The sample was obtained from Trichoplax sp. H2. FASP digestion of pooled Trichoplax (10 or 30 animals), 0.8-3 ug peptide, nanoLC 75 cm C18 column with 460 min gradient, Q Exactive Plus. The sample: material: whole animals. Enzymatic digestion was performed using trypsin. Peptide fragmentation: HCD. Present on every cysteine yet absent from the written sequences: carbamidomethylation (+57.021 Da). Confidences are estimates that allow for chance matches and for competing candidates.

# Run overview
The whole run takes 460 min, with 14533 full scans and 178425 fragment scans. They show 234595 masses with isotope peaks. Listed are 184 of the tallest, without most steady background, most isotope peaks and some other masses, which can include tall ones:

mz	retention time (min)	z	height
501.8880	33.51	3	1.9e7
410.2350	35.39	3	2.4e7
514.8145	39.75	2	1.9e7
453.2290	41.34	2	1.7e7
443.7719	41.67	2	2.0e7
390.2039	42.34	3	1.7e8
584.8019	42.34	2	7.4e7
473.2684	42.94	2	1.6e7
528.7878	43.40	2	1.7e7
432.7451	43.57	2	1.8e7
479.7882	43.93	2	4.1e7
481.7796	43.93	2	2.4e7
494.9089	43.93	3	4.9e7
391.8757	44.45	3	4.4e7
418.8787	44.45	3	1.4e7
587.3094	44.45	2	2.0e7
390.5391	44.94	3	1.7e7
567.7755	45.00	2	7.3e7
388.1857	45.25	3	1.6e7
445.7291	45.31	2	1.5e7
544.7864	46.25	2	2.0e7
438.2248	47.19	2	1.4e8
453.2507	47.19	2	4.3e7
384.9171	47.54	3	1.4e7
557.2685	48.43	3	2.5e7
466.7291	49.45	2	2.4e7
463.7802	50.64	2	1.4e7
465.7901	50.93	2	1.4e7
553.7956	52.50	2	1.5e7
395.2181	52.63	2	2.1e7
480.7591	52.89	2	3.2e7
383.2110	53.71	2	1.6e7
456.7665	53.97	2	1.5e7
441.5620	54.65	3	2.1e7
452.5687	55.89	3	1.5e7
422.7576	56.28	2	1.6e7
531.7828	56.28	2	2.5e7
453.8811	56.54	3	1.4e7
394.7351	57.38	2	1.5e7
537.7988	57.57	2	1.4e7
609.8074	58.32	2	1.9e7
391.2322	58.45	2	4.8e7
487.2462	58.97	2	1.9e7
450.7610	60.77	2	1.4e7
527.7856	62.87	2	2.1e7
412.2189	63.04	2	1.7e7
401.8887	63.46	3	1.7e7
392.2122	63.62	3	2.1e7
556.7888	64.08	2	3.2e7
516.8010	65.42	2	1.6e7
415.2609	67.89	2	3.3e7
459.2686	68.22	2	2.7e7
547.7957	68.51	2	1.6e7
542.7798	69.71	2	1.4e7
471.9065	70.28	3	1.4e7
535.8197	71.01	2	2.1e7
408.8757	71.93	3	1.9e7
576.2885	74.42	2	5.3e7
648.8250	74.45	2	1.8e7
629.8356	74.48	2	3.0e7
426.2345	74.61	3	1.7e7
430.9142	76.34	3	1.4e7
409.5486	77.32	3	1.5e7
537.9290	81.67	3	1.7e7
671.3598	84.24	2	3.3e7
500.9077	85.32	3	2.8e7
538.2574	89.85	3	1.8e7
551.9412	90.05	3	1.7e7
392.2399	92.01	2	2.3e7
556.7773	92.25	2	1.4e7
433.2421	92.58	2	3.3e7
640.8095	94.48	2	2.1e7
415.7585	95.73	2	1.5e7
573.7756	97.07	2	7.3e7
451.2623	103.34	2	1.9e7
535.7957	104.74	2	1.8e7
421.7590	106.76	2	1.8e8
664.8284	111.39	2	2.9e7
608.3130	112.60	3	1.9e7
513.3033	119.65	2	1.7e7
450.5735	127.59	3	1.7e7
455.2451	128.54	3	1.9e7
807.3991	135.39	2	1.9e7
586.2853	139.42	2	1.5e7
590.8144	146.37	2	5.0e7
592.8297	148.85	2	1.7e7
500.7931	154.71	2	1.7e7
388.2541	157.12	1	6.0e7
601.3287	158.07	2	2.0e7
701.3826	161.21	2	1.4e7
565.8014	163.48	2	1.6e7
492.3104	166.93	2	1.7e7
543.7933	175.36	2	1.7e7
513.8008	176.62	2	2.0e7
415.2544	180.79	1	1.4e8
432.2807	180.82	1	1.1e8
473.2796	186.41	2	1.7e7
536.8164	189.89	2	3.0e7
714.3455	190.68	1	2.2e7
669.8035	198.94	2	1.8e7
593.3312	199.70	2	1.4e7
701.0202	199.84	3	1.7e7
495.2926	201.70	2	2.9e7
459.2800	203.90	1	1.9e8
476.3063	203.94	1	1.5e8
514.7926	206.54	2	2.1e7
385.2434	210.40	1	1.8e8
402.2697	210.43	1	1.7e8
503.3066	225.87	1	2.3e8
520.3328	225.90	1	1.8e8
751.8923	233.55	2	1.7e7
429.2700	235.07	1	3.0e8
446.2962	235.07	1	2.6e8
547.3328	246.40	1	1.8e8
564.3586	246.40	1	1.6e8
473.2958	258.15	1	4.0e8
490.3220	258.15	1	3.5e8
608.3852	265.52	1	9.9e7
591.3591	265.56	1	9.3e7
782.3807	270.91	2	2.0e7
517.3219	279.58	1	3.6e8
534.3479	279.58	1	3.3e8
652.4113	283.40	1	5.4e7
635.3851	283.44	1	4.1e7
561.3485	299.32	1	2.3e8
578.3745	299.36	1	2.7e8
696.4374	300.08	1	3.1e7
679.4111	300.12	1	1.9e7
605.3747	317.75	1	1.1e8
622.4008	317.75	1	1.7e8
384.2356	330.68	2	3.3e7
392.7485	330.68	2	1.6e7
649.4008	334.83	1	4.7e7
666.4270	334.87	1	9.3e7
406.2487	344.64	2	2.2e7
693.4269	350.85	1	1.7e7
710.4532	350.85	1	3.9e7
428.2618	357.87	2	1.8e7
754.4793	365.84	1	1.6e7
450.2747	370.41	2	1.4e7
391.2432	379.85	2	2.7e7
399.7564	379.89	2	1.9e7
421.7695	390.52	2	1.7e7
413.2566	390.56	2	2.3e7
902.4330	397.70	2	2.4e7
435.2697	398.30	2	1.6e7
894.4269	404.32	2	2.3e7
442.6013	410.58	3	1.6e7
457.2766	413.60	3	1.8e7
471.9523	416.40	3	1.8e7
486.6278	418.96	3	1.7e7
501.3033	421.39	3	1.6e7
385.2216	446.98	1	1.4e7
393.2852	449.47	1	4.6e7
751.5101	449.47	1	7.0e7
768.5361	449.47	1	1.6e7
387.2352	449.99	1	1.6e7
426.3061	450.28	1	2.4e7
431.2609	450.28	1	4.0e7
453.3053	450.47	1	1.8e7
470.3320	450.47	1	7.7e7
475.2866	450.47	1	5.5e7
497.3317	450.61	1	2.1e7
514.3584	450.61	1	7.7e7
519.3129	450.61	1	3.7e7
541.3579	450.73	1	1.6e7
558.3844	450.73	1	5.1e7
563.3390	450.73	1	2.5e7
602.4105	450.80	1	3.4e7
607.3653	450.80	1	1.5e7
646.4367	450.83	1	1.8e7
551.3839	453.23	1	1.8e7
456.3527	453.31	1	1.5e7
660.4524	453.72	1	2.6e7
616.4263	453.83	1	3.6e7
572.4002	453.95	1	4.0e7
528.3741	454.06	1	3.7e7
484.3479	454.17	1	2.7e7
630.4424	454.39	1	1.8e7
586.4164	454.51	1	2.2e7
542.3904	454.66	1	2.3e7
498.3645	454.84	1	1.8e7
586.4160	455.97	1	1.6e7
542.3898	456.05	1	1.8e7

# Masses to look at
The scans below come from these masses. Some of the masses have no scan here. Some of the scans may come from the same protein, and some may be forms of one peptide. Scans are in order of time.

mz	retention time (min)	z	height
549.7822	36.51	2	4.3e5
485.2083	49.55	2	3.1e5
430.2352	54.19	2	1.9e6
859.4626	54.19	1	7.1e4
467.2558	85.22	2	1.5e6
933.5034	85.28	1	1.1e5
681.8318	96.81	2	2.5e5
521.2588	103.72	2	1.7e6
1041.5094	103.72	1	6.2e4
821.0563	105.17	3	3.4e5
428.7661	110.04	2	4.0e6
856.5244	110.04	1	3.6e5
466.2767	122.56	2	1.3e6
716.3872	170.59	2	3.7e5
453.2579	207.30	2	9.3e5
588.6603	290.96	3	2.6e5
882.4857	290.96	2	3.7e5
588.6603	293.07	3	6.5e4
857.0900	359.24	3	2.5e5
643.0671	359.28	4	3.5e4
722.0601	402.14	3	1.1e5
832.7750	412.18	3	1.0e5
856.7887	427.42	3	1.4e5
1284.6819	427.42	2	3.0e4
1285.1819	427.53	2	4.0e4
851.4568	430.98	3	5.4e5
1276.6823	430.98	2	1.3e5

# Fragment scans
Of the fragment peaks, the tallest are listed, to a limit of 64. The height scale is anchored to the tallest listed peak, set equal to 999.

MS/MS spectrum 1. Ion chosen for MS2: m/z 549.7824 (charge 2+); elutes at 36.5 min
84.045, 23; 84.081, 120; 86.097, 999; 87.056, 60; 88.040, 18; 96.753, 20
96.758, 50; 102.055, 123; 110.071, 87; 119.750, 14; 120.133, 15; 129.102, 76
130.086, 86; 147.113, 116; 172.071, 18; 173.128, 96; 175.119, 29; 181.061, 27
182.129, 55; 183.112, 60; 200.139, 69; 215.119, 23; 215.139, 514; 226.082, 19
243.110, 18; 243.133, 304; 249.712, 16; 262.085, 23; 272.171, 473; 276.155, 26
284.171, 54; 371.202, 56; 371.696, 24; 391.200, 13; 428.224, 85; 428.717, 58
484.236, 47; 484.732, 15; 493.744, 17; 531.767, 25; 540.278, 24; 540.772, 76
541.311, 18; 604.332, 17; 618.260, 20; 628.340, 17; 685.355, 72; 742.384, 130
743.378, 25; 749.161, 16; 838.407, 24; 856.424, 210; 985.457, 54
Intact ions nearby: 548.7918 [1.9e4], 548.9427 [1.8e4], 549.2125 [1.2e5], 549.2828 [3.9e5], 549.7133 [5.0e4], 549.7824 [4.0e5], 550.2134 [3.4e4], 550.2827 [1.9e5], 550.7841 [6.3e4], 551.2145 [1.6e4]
Top candidate: IENGGSLGSHK, probability 99%
Source protein: Pyruvate kinase (TRIADDRAFT_35480, B3RNS0, Trichoplax adhaerens)
Annotation:
immonium E-H2O 84.045
immonium K-NH3 84.081
immonium L/I 86.097
immonium N 87.056
immonium E 102.055
immonium H 110.071
y1-H2O 129.102
y1-NH3 130.086
y1 147.113
int. NG 172.071
a2 215.139
b2 243.133
y2 284.171
y3 371.202
y8²⁺ 371.696
y4 428.224
y9²⁺ 428.717
y10-H2O²⁺ 484.236
y10-NH3²⁺ 484.732
precursor-H2O²⁺ 540.772
y5 541.311
y6 628.340
y7 685.355
y8 742.384
y9-H2O 838.407
y9 856.424
y10 985.457

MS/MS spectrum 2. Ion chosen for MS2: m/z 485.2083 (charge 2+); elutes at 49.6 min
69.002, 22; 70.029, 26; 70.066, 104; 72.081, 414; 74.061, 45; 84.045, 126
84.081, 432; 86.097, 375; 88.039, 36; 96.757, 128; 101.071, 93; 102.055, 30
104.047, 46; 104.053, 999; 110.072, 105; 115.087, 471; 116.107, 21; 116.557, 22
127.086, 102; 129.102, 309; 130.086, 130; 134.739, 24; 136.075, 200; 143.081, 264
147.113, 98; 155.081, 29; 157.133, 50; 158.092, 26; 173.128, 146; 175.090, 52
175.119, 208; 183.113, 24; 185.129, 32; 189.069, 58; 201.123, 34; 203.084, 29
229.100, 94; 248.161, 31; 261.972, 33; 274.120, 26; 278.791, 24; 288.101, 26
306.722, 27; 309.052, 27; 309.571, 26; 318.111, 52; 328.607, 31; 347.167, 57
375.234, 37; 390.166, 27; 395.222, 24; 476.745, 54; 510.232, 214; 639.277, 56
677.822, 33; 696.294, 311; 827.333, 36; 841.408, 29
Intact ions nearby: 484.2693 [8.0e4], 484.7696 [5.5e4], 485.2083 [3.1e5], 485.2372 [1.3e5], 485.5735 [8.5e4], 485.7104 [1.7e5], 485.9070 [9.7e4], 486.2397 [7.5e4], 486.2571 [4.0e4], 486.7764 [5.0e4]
Top candidate: AAMGEYGDR, probability 99%
Source protein: Pyruvate kinase (TRIADDRAFT_35480, B3RNS0, Trichoplax adhaerens)
Annotation:
immonium E-H2O 84.045
immonium D 88.039
immonium E 102.055
immonium M 104.053
a2 115.087
immonium Y 136.075
b2 143.081
y1-NH3 158.092
int. AM-CO 175.090
y1 175.119
int. MG 189.069
int. AM 203.084
b3 274.120
int. MGE 318.111
y3 347.167
y4 510.232
y5 639.277
y6 696.294
y7 827.333

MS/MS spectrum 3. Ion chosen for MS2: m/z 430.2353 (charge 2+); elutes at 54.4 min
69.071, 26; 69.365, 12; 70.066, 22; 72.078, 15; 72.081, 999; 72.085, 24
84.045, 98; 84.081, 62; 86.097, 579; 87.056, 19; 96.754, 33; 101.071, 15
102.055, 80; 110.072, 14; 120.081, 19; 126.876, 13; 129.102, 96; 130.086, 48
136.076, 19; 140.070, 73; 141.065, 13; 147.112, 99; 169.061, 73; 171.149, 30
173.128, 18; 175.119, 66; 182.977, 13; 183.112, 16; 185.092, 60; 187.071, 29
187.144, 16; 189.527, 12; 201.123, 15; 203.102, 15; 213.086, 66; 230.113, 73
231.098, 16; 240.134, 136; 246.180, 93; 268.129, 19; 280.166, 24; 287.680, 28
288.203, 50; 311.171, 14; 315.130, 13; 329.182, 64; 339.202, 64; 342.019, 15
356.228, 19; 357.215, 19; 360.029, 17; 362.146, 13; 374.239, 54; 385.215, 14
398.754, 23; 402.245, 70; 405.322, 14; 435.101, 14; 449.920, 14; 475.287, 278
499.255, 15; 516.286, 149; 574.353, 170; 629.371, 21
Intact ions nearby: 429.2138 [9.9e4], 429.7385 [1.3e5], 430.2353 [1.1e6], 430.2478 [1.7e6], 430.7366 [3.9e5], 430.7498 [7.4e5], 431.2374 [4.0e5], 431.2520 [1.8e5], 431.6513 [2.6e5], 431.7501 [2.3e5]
Top candidate: ETINNIR, probability 98%
Source protein: Pyruvate kinase (TRIADDRAFT_35480, B3RNS0, Trichoplax adhaerens)
Annotation:
immonium E-H2O 84.045
immonium L/I 86.097
immonium N 87.056
a1 102.055
y1 175.119
a2 203.102
b2-H2O 213.086
b2 231.098
y2 288.203
int. TIN-H2O 311.171
int. TIN 329.182
y3-NH3 385.215
y3 402.245
y4-NH3 499.255
y4 516.286
y5 629.371

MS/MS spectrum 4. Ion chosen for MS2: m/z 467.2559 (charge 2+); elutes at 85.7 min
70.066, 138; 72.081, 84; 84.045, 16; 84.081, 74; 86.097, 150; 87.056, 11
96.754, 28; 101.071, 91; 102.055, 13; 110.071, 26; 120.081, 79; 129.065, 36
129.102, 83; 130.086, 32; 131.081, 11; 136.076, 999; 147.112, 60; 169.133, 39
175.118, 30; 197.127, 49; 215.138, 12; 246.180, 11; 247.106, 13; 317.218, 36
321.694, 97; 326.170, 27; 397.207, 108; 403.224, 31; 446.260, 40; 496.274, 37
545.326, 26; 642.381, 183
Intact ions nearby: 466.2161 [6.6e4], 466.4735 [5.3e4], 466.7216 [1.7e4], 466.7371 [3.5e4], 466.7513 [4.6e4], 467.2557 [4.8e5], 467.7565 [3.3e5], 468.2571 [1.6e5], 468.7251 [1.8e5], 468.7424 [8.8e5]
Top candidate: GAYPVEAVK, probability 99%
Source protein: Pyruvate kinase (TRIADDRAFT_35480, B3RNS0, Trichoplax adhaerens)
Annotation:
immonium P 70.066
immonium V 72.081
immonium E-H2O 84.045
immonium K-NH3 84.081
a2 101.071
immonium E 102.055
b2 129.065
y1-H2O 129.102
y1-NH3 130.086
immonium Y 136.076
y1 147.112
int. PV-CO 169.133
int. PV 197.127
y2 246.180
y3 317.218
y6²⁺ 321.694
int. PVE 326.170
int. PVEA 397.207
y7²⁺ 403.224
y4 446.260
int. PVEAV 496.274
y5 545.326
y6 642.381

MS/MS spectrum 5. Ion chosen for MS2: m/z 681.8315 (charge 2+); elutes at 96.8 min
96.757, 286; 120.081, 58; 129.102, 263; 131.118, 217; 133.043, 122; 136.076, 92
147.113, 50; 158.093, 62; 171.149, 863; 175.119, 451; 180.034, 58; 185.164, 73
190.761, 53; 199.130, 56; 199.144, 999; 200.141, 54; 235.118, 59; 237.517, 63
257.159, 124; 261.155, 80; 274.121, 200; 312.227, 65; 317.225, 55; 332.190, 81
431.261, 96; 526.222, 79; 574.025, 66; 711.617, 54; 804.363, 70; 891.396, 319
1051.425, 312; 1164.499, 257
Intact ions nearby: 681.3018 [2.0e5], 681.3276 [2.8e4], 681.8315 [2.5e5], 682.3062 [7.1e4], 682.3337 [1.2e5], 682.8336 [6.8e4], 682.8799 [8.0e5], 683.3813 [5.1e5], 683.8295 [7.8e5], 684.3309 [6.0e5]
Top candidate: VVLCSEEDVANK, probability 99%
Source protein: ubiquitinyl hydrolase 1 (TRIADDRAFT_59589, B3S5E7, Trichoplax adhaerens)
Annotation:
y1-H2O 129.102
immonium C(cam) 133.043
y1 147.113
a2 171.149
b2 199.144
y2 261.155
int. LC 274.121
b3 312.227
y3 332.190
y4 431.261
y9²⁺ 526.222
y7 804.363
y8 891.396
y9 1051.425
y10 1164.499

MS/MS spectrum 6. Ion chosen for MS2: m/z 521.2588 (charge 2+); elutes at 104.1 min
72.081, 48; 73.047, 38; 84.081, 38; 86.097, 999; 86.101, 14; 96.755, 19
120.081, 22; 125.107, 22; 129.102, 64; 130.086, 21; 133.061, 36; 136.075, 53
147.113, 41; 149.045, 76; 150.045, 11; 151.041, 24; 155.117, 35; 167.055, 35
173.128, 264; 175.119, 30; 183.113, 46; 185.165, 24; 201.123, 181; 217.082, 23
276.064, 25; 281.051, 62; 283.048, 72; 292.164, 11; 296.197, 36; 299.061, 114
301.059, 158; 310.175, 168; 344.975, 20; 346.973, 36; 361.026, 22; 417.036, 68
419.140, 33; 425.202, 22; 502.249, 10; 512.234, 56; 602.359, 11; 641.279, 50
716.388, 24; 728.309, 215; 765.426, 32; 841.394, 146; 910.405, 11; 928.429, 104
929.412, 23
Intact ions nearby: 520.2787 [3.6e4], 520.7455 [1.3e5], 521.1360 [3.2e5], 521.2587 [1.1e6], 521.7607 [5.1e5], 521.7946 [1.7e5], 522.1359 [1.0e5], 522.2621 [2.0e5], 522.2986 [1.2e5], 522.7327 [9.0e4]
Top candidate: LSLSESDYK, probability 99%
Source protein: Pyruvate kinase (TRIADDRAFT_35480, B3RNS0, Trichoplax adhaerens)
Annotation:
immonium K-NH3 84.081
immonium L/I 86.097
y1-H2O 129.102
y1-NH3 130.086
immonium Y 136.075
y1 147.113
a2 173.128
b2-H2O 183.113
b2 201.123
int. SE 217.082
y2-H2O 292.164
b3-H2O 296.197
y2 310.175
int. SESD 419.140
y3 425.202
y4 512.234
y5 641.279
y6 728.309
y7 841.394
y8-H2O 910.405
y8 928.429

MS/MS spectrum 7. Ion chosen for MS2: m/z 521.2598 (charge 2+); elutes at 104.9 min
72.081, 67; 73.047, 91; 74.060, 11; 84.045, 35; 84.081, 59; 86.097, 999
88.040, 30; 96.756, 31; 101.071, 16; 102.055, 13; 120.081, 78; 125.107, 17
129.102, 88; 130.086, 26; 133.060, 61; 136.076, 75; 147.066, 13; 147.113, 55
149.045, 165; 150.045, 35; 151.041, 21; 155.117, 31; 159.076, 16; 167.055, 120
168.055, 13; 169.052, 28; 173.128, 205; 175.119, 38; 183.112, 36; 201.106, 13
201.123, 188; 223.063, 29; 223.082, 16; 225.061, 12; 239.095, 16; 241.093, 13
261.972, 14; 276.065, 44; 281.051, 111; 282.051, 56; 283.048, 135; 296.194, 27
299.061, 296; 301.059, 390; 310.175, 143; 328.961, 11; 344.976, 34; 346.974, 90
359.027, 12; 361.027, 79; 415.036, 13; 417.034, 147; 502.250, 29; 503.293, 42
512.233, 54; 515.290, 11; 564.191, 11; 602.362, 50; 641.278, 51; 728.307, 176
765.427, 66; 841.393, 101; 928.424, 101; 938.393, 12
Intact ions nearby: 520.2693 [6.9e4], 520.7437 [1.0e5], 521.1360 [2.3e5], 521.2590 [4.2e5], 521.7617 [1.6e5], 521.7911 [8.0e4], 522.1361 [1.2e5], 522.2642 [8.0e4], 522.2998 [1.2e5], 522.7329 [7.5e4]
Same precursor as scan 6. Recurring here: scan 6's b2, y1, y2, y4, y5, y6, y7 and y8.
Top candidate: LSLSESDYK, probability 99%
Source protein: Pyruvate kinase (TRIADDRAFT_35480, B3RNS0, Trichoplax adhaerens)
Annotation:
immonium E-H2O 84.045
immonium K-NH3 84.081
immonium L/I 86.097
immonium D 88.040
immonium E 102.055
y1-H2O 129.102
y1-NH3 130.086
immonium Y 136.076
y1 147.113
a2 173.128
b2-H2O 183.112
b2 201.123
b3-H2O 296.194
y2 310.175
y4 512.233
y5 641.278
y6 728.307
y7 841.393
y8 928.424

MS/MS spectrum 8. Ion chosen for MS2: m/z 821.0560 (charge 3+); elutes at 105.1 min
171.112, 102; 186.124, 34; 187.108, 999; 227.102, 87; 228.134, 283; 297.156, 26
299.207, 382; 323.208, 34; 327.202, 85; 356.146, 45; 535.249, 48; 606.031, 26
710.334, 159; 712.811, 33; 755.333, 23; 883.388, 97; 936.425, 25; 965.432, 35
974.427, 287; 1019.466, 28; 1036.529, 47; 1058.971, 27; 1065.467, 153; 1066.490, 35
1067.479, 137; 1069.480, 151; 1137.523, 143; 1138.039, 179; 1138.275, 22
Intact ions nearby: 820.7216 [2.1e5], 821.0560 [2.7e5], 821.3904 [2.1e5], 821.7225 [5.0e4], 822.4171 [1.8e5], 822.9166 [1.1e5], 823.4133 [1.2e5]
Top candidate: SVLNVQTSFEKEEVDAYDGSDK via the M+1 peak, probability 60%
Source protein: ubiquitinyl hydrolase 1 (TRIADDRAFT_59589, B3S5E7, Trichoplax adhaerens), if the peptide is right
Annotation:
b2 187.108
int. LN 228.134
int. VLN 327.202
y7 755.333
y17-H2O²⁺ 965.432
y17²⁺ 974.427
b18-NH3²⁺ 1019.466
y20²⁺ 1137.523

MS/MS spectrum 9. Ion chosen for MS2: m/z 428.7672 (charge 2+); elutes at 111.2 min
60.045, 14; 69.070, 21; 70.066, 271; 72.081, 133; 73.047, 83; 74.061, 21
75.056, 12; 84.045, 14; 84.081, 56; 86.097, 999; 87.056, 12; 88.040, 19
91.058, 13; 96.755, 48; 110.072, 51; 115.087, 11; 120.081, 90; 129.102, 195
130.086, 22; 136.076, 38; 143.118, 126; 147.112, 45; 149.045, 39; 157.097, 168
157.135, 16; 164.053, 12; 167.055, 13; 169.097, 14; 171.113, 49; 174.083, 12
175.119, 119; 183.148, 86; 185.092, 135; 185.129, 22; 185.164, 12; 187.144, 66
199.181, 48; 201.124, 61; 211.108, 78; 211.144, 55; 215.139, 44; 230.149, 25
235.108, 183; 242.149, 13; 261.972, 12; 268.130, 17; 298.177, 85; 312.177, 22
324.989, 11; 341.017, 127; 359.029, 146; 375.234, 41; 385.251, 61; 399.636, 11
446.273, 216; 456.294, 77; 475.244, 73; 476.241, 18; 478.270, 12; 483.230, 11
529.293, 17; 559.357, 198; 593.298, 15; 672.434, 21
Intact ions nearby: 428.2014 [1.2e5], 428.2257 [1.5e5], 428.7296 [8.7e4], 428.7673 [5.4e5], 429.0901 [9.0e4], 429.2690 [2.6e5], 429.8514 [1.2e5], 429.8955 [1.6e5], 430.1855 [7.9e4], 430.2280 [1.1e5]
Top candidate: SPIIAVTR, probability 99%
Source protein: Pyruvate kinase (TRIADDRAFT_35480, B3RNS0, Trichoplax adhaerens)
Annotation:
a1 60.045
immonium P 70.066
immonium V 72.081
immonium T 74.061
immonium L/I 86.097
int. AV-CO 143.118
a2 157.097
int. IA-CO 157.135
int. AV 171.113
y1 175.119
int. PI-CO 183.148
b2 185.092
int. IA 185.129
int. VT 201.124
int. PI 211.144
b3 298.177
y3 375.234
y7²⁺ 385.251
y4 446.273
y5 559.357
y6 672.434

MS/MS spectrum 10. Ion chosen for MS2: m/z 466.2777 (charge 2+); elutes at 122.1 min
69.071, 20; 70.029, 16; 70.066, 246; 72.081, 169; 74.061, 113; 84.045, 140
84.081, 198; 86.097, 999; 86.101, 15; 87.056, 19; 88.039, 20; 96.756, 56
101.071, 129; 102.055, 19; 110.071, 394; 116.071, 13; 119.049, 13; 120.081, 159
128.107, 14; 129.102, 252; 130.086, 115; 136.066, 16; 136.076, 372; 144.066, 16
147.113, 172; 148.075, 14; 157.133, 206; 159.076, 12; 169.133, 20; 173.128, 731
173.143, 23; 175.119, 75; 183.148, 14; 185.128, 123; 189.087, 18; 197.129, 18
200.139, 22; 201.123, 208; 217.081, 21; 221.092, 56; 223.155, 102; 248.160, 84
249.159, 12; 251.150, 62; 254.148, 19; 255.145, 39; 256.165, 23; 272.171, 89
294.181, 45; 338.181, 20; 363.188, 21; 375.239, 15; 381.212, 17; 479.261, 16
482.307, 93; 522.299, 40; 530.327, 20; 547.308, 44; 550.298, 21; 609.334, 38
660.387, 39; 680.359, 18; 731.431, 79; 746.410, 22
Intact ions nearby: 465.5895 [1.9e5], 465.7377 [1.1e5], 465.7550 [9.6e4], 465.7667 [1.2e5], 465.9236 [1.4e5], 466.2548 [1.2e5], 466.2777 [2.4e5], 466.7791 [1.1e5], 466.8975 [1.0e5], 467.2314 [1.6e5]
Top candidate: TVAIALDTK, probability 99%
Source protein: Pyruvate kinase (TRIADDRAFT_35480, B3RNS0, Trichoplax adhaerens)
Annotation:
immonium V 72.081
a1 74.061
immonium K-NH3 84.081
immonium L/I 86.097
immonium D 88.039
y1-H2O 129.102
y1-NH3 130.086
y1 147.113
int. AI-CO 157.133
a2 173.128
int. AI 185.128
int. DT-CO 189.087
b2 201.123
int. DT 217.081
y2 248.160
b3-H2O 254.148
int. AIA 256.165
y3 363.188
y5 547.308
y6 660.387
y7 731.431

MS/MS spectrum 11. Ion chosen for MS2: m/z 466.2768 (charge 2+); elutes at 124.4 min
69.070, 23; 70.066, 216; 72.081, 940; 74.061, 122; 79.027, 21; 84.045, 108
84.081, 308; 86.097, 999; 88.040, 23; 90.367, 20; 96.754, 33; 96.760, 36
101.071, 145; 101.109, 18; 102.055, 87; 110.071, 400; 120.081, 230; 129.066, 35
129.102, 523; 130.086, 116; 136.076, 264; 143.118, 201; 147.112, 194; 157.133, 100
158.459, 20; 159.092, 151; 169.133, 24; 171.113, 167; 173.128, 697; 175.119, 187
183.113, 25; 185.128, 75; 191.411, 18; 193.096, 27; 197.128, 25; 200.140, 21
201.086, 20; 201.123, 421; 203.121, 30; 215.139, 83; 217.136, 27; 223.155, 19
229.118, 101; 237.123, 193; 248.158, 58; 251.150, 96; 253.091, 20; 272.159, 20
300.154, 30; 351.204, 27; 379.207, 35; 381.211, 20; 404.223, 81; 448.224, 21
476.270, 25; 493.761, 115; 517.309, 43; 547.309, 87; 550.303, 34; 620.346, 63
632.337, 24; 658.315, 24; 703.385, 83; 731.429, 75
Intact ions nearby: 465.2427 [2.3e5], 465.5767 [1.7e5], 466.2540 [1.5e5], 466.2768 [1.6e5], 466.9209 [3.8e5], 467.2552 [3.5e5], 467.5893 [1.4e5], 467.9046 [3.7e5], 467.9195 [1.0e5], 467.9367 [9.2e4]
Same precursor as scan 10, but 2 min later. The peaks in common include scan 10's b2, y1, y2, y5 and y7.
Top candidate: TVAIALDTK, probability 99%
Source protein: Pyruvate kinase (TRIADDRAFT_35480, B3RNS0, Trichoplax adhaerens)
Annotation:
immonium V 72.081
a1 74.061
immonium K-NH3 84.081
immonium L/I 86.097
immonium D 88.040
immonium K 101.109
y1-H2O 129.102
y1-NH3 130.086
int. VA-CO 143.118
y1 147.112
int. AI-CO 157.133
int. VA 171.113
a2 173.128
b2-H2O 183.113
int. AI 185.128
b2 201.123
int. LD 229.118
y2 248.158
b3 272.159
int. ALD 300.154
y4 476.270
y5 547.309
y7 731.429

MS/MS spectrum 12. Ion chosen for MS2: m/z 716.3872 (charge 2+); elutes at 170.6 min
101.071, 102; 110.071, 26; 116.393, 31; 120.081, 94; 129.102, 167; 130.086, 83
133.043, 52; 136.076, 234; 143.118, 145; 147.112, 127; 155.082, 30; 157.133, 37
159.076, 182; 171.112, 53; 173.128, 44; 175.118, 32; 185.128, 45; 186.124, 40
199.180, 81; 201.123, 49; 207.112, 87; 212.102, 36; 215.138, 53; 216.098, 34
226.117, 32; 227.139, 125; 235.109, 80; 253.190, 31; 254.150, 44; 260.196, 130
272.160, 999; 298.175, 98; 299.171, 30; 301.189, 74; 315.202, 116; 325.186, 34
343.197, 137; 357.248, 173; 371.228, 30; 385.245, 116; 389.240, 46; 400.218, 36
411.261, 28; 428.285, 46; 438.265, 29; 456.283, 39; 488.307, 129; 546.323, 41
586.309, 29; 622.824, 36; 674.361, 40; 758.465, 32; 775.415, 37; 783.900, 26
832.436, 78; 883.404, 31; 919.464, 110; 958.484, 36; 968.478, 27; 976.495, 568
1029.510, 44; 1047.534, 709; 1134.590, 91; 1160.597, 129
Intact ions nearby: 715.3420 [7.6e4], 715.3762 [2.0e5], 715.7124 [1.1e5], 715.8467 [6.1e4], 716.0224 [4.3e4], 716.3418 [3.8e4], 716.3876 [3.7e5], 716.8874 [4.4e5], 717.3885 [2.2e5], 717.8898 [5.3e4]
Top candidate: TGLIAGSGTGEVELK, probability 99%
Source protein: Pyruvate kinase (TRIADDRAFT_35480, B3RNS0, Trichoplax adhaerens)
Annotation:
y1-H2O 129.102
y1-NH3 130.086
int. GL-CO 143.118
y1 147.112
int. IA-CO 157.133
b2 159.076
int. GL 171.112
int. IA 185.128
int. AGS 216.098
b3-H2O 254.150
y2 260.196
b3 272.160
a4 357.248
y3-H2O 371.228
b4 385.245
y3 389.240
a5 428.285
b5-H2O 438.265
b5 456.283
y4 488.307
y6 674.361
y7 775.415
y8 832.436
y9 919.464
y10-H2O 958.484
y10 976.495
y11-H2O 1029.510
y11 1047.534
y12 1160.597

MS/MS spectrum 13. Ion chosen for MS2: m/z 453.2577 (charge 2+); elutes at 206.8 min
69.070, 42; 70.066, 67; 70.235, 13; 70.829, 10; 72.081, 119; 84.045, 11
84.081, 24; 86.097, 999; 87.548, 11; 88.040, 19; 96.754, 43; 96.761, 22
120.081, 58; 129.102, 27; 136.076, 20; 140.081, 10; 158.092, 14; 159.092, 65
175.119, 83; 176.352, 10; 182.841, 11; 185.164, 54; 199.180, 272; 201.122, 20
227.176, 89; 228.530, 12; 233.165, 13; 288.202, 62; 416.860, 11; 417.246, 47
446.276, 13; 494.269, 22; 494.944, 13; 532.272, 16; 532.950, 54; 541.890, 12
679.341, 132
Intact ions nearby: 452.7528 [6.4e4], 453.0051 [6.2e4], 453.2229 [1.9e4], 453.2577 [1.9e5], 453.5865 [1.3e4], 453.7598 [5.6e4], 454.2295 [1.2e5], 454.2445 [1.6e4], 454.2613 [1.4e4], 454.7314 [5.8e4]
Top candidate: ILFDELR, probability 99%
Source protein: Pyruvate kinase (TRIADDRAFT_35480, B3RNS0, Trichoplax adhaerens)
Annotation:
immonium E-H2O 84.045
immonium L/I 86.097
immonium D 88.040
immonium F 120.081
y1-NH3 158.092
y1 175.119
a2 199.180
b2 227.176
y2 288.202
y3 417.246
y4 532.272
y5 679.341

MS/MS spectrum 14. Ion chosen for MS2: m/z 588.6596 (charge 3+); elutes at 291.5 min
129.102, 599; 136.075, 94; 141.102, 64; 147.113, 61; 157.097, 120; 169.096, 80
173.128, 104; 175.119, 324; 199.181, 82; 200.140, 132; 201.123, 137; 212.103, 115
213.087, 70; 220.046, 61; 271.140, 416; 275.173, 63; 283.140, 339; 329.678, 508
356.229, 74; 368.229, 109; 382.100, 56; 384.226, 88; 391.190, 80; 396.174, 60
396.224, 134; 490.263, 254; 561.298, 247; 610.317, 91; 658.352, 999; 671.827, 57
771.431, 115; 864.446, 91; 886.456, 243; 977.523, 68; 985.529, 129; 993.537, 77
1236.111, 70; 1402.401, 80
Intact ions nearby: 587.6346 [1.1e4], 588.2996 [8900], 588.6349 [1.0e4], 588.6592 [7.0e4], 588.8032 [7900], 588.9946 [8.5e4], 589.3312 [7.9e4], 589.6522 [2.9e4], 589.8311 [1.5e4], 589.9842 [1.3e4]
Top candidate: GVNLPNAIVDLPAVSER, probability 99%
Source protein: Pyruvate kinase (TRIADDRAFT_35480, B3RNS0, Trichoplax adhaerens)
Annotation:
a2 129.102
int. PA-CO 141.102
b2 157.097
int. PA 169.096
y1 175.119
int. PN 212.103
b3 271.140
int. PNA 283.140
y6²⁺ 329.678
a4 356.229
b4 384.226
y3 391.190
int. LPNA 396.224
y4 490.263
y5 561.298
int. PNAIVD 610.317
y6 658.352
y7 771.431
y8 886.456
y9 985.529
b10 993.537

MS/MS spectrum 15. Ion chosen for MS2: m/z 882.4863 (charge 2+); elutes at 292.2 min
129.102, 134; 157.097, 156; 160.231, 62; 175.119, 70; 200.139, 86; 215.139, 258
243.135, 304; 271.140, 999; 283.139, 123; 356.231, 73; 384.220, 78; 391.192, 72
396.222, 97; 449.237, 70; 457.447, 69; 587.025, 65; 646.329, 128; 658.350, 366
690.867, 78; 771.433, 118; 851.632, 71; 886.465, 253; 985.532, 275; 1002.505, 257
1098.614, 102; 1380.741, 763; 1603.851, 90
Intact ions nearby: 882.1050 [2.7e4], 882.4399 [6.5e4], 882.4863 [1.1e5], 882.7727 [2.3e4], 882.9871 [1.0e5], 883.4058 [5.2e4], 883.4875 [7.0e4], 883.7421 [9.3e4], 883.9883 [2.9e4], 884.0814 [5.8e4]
The same neutral mass as scan 14, in a different charge state. Recurring here: scan 14's b3, b4, y1, y3, y6, y7, y8 and y9.
Top candidate: GVNLPNAIVDLPAVSER, probability 99%
Source protein: Pyruvate kinase (TRIADDRAFT_35480, B3RNS0, Trichoplax adhaerens)
Annotation:
a2 129.102
b2 157.097
y1 175.119
b3 271.140
int. PNA 283.139
a4 356.231
b4 384.220
y3 391.192
int. LPNA 396.222
y6 658.350
y13²⁺ 690.867
y7 771.433
y8 886.465
y9 985.532
y10 1098.614
y13 1380.741

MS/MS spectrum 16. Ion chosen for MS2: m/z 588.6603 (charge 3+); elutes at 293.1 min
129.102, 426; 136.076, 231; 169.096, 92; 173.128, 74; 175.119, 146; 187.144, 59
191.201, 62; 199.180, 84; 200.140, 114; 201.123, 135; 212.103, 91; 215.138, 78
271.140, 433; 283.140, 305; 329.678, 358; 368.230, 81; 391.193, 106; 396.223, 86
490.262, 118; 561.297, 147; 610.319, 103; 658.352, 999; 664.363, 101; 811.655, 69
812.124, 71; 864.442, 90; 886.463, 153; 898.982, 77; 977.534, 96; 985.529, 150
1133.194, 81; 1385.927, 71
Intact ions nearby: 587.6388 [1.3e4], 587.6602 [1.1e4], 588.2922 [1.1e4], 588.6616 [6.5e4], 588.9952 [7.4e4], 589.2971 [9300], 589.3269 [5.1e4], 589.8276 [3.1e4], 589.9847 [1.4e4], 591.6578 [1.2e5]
The same neutral mass as scan 15, in a different charge state. Recurring here: scan 15's b3, y1, y3, y6, y8 and y9.
Top candidate: GVNLPNAIVDLPAVSER, probability 99%
Source protein: Pyruvate kinase (TRIADDRAFT_35480, B3RNS0, Trichoplax adhaerens)
Annotation:
a2 129.102
int. PA 169.096
y1 175.119
int. PN 212.103
b3 271.140
int. PNA 283.140
y6²⁺ 329.678
y3 391.193
int. LPNA 396.223
y4 490.262
y5 561.297
int. PNAIVD 610.319
y6 658.352
y8 886.463
y9 985.529

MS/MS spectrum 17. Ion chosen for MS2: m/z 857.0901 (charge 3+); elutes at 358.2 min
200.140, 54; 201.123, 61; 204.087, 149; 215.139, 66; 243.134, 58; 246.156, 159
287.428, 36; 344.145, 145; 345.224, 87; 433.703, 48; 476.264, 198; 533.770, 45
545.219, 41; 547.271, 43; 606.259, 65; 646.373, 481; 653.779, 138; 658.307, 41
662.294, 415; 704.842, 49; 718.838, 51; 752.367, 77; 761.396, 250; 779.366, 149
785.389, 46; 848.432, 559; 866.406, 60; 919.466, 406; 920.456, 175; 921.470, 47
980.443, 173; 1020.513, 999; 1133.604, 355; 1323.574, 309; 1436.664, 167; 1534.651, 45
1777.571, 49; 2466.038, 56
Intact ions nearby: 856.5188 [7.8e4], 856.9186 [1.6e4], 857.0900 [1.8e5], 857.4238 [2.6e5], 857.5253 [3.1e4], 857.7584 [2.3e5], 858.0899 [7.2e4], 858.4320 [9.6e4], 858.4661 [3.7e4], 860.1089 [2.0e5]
Top candidate: IENHEGVSNIDDIITASDGIMVAR, probability 99%
Source protein: Pyruvate kinase (TRIADDRAFT_35480, B3RNS0, Trichoplax adhaerens)
Annotation:
a2 215.139
b2 243.134
y2 246.156
int. IDD 344.145
y3 345.224
b8²⁺ 433.703
y4 476.264
b10²⁺ 547.271
b5-NH3 606.259
y6 646.373
b12-NH3²⁺ 653.779
b12²⁺ 662.294
b13²⁺ 718.838
y7 761.396
b7 779.366
y8 848.432
b8 866.406
y9 919.466
b9 980.443
y10 1020.513
y11 1133.604
b12 1323.574
b13 1436.664

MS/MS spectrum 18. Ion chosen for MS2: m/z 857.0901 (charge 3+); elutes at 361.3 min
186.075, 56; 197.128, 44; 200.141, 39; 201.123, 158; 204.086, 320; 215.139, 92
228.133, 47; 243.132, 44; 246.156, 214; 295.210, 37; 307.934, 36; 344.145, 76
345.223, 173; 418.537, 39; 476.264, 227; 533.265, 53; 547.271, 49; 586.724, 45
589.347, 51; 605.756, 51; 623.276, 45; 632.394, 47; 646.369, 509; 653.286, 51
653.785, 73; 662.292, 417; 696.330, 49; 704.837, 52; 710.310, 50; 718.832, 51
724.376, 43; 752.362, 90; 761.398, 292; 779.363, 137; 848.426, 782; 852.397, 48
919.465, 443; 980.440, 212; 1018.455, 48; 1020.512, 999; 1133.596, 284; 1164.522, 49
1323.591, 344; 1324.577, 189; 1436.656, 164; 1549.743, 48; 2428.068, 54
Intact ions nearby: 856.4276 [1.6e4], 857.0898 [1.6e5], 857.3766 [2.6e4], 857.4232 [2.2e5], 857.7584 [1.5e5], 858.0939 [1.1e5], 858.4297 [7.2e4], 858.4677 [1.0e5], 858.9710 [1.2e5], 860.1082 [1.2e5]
The same precursor as scan 17, but 3 min later. Shared peaks include that scan's y3, y4, y6, y7, y8, y9, y10 and y11.
Top candidate: IENHEGVSNIDDIITASDGIMVAR, probability 99%
Source protein: Pyruvate kinase (TRIADDRAFT_35480, B3RNS0, Trichoplax adhaerens)
Annotation:
int. NI-CO 200.141
a2 215.139
int. NI 228.133
b2 243.132
y2 246.156
int. IDD 344.145
y3 345.223
y4 476.264
b10²⁺ 547.271
y5 589.347
b5 623.276
y6 646.369
b12-H2O²⁺ 653.286
b12-NH3²⁺ 653.785
b12²⁺ 662.292
b13²⁺ 718.832
y7 761.398
b7 779.363
y8 848.426
y9 919.465
b9 980.440
y10 1020.512
y11 1133.596
b13 1436.656
b14 1549.743

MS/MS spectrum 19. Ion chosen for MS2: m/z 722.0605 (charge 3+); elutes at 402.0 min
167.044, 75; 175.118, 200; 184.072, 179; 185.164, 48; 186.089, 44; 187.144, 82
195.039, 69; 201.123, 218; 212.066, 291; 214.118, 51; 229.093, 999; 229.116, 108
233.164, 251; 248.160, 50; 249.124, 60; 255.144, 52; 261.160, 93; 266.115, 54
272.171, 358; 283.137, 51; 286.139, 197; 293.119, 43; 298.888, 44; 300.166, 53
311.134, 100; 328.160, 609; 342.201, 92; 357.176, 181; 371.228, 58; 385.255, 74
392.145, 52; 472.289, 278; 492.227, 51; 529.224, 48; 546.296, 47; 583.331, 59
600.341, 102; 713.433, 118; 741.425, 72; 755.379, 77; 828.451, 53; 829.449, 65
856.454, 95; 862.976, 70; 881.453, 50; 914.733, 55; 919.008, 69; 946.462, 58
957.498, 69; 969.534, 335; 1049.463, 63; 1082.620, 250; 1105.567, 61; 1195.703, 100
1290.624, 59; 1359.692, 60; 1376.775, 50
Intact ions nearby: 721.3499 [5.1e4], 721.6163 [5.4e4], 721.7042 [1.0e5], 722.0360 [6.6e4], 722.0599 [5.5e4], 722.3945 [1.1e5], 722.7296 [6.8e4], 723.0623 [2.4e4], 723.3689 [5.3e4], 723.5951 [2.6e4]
Top candidate: NNVLGDIDQILLDGHLSVTK, probability 90%
Source protein: ubiquitinyl hydrolase 1 (TRIADDRAFT_59589, B3S5E7, Trichoplax adhaerens)
Annotation:
int. LS 201.123
b2-NH3 212.066
int. NV 214.118
b2 229.093
int. DI 229.116
y2 248.160
int. LGD 286.139
a3 300.166
b3-NH3 311.134
b3 328.160
int. LLD 342.201
int. IDQ 357.176
y7 741.425
y8 856.454
y17²⁺ 919.008
y9 969.534
y10 1082.620
y11 1195.703

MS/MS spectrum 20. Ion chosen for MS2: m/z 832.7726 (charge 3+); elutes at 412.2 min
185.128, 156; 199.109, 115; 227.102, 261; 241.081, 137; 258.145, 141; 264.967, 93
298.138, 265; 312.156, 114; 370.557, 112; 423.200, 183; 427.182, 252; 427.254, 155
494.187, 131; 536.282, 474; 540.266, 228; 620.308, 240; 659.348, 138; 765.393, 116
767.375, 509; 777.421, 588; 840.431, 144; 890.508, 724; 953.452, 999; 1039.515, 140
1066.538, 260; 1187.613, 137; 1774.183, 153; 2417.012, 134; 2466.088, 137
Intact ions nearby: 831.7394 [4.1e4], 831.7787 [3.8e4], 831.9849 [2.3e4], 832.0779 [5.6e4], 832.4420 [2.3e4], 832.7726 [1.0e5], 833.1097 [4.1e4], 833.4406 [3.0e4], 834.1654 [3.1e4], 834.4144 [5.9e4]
Top candidate: DGHLILQLPEAELIWFCLAEK via the M+1 peak, probability 90%
Source protein: ubiquitinyl hydrolase 1 (TRIADDRAFT_59589, B3S5E7, Trichoplax adhaerens)
Annotation:
int. LA 185.128
int. PE-CO 199.109
int. PE 227.102
y2-H2O 258.145
int. PEA 298.138
b4 423.200
int. PEAE 427.182
int. AELI 427.254
int. WFC 494.187
b5 536.282
int. PEAEL 540.266
y5 620.308
y6 767.375
b7 777.421
b8 890.508
y7 953.452
y8 1066.538

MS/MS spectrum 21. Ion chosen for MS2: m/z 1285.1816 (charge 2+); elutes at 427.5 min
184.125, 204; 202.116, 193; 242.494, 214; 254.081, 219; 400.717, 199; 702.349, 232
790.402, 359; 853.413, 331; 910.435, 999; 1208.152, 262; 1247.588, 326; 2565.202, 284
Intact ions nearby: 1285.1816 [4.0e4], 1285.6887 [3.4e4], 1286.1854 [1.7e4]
Top candidate: IYIDDGLISLLVTEIGPDFVM(+15.99)TK via the M+1 peak, probability 60%
Source protein: Pyruvate kinase (TRIADDRAFT_35480, B3RNS0, Trichoplax adhaerens), if the peptide is right
Annotation:
b7 790.402
y7 853.413
y8 910.435

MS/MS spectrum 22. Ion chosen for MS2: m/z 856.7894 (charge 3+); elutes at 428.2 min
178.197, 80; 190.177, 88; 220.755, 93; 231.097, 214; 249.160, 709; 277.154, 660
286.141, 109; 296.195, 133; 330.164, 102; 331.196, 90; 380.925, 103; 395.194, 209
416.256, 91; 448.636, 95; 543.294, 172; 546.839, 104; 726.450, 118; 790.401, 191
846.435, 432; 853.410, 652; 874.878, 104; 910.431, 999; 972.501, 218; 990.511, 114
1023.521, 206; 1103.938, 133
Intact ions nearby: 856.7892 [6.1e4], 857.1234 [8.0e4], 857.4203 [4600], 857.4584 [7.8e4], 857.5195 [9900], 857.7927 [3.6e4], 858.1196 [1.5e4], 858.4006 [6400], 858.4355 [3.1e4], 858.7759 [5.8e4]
Top candidate: IYIDDGLISLLVTEIGPDFVM(+15.99)TK, probability 90%
Source protein: Pyruvate kinase (TRIADDRAFT_35480, B3RNS0, Trichoplax adhaerens)
Annotation:
int. TE 231.097
a2 249.160
b2 277.154
int. DGL 286.141
int. VTE 330.164
y3-CH4SO 331.196
y3 395.194
b7 790.401
y8-CH4SO 846.435
y7 853.410
y8 910.431
b9-H2O 972.501
b9 990.511
y9 1023.521

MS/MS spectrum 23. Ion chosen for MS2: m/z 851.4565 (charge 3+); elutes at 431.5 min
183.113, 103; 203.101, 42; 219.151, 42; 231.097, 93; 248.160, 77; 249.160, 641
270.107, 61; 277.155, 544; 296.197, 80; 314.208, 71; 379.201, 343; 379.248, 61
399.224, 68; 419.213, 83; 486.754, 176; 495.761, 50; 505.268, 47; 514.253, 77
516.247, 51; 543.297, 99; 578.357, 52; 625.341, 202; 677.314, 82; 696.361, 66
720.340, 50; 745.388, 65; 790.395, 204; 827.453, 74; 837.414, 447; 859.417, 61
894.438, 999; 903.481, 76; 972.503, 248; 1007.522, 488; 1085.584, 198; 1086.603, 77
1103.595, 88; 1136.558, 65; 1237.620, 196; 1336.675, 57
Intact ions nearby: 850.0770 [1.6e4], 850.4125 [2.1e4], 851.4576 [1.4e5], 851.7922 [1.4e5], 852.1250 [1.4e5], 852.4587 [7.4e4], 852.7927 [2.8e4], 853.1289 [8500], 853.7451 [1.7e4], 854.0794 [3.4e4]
Against scan 22, the neutral mass is about 16.00 Da lighter. Recurring here: scan 22's b2 and b7. Moved by the same mass: that scan's y3 to 379.201, y7 to 837.414, y8 to 894.438, y9 to 1007.522.
Top candidate: IYIDDGLISLLVTEIGPDFVMTK, probability 99%
Source protein: Pyruvate kinase (TRIADDRAFT_35480, B3RNS0, Trichoplax adhaerens)
Annotation:
int. TE-CO 203.101
int. TE 231.097
y2 248.160
a2 249.160
int. GPD 270.107
b2 277.155
int. LIS-H2O 296.197
int. LIS 314.208
y3 379.201
int. DGLI 399.224
y7²⁺ 419.213
b4 505.268
y5 625.341
b6 677.314
b7 790.395
y7 837.414
y8 894.438
b8 903.481
b9-H2O 972.503
y9 1007.522
b10-H2O 1085.584
b10 1103.595
y10 1136.558
y11 1237.620
y12 1336.675

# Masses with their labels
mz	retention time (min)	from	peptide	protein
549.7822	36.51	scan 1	IENGGSLGSHK	Pyruvate kinase (B3RNS0)
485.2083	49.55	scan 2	AAMGEYGDR	Pyruvate kinase (B3RNS0)
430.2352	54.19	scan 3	ETINNIR	Pyruvate kinase (B3RNS0)
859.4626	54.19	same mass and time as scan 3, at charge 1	ETINNIR	Pyruvate kinase (B3RNS0)
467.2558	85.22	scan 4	GAYPVEAVK	Pyruvate kinase (B3RNS0)
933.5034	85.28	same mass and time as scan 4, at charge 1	GAYPVEAVK	Pyruvate kinase (B3RNS0)
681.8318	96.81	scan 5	VVLCSEEDVANK	ubiquitinyl hydrolase 1 (B3S5E7)
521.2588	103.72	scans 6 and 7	LSLSESDYK	Pyruvate kinase (B3RNS0)
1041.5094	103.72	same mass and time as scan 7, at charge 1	LSLSESDYK	Pyruvate kinase (B3RNS0)
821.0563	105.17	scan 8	SVLNVQTSFEKEEVDAYDGSDK via the M+1 peak (uncertain)	ubiquitinyl hydrolase 1 (B3S5E7), if the peptide is right
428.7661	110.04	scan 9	SPIIAVTR	Pyruvate kinase (B3RNS0)
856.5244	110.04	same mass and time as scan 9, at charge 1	SPIIAVTR	Pyruvate kinase (B3RNS0)
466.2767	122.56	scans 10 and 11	TVAIALDTK	Pyruvate kinase (B3RNS0)
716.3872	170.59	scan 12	TGLIAGSGTGEVELK	Pyruvate kinase (B3RNS0)
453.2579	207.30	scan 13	ILFDELR	Pyruvate kinase (B3RNS0)
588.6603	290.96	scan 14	GVNLPNAIVDLPAVSER	Pyruvate kinase (B3RNS0)
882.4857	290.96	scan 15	GVNLPNAIVDLPAVSER	Pyruvate kinase (B3RNS0)
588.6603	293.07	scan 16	GVNLPNAIVDLPAVSER	Pyruvate kinase (B3RNS0)
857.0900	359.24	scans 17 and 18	IENHEGVSNIDDIITASDGIMVAR	Pyruvate kinase (B3RNS0)
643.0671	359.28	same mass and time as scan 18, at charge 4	IENHEGVSNIDDIITASDGIMVAR	Pyruvate kinase (B3RNS0)
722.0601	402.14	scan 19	NNVLGDIDQILLDGHLSVTK	ubiquitinyl hydrolase 1 (B3S5E7)
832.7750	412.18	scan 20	DGHLILQLPEAELIWFCLAEK via the M+1 peak	ubiquitinyl hydrolase 1 (B3S5E7)
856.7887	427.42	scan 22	IYIDDGLISLLVTEIGPDFVM(+15.99)TK	Pyruvate kinase (B3RNS0)
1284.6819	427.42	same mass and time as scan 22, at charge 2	IYIDDGLISLLVTEIGPDFVM(+15.99)TK	Pyruvate kinase (B3RNS0)
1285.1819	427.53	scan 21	IYIDDGLISLLVTEIGPDFVM(+15.99)TK via the M+1 peak (uncertain)	Pyruvate kinase (B3RNS0), if the peptide is right
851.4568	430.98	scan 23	IYIDDGLISLLVTEIGPDFVMTK	Pyruvate kinase (B3RNS0)
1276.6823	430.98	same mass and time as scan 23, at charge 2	IYIDDGLISLLVTEIGPDFVMTK	Pyruvate kinase (B3RNS0)

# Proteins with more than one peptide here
- Scans 1, 2, 3, 4, 6, 7, 9, 10, 11, 12, 13, 14, 15, 16, 17, 18, 22 and 23: 12 peptides of Pyruvate kinase (TRIADDRAFT_35480, B3RNS0, Trichoplax adhaerens). These scans cover residues 46-52, 63-71, 77-91, 98-106, 130-180, 212-220, 227-250, 324-332, 349-355 and 404-411 of its 486 residues. Scan 21 may belong here too.
- Scans 5, 19 and 20: 3 peptides of ubiquitinyl hydrolase 1 (TRIADDRAFT_59589, B3S5E7, Trichoplax adhaerens). These scans cover residues 581-601, 690-701 and 1278-1297 of its 2373 residues. Scan 8 may belong here too.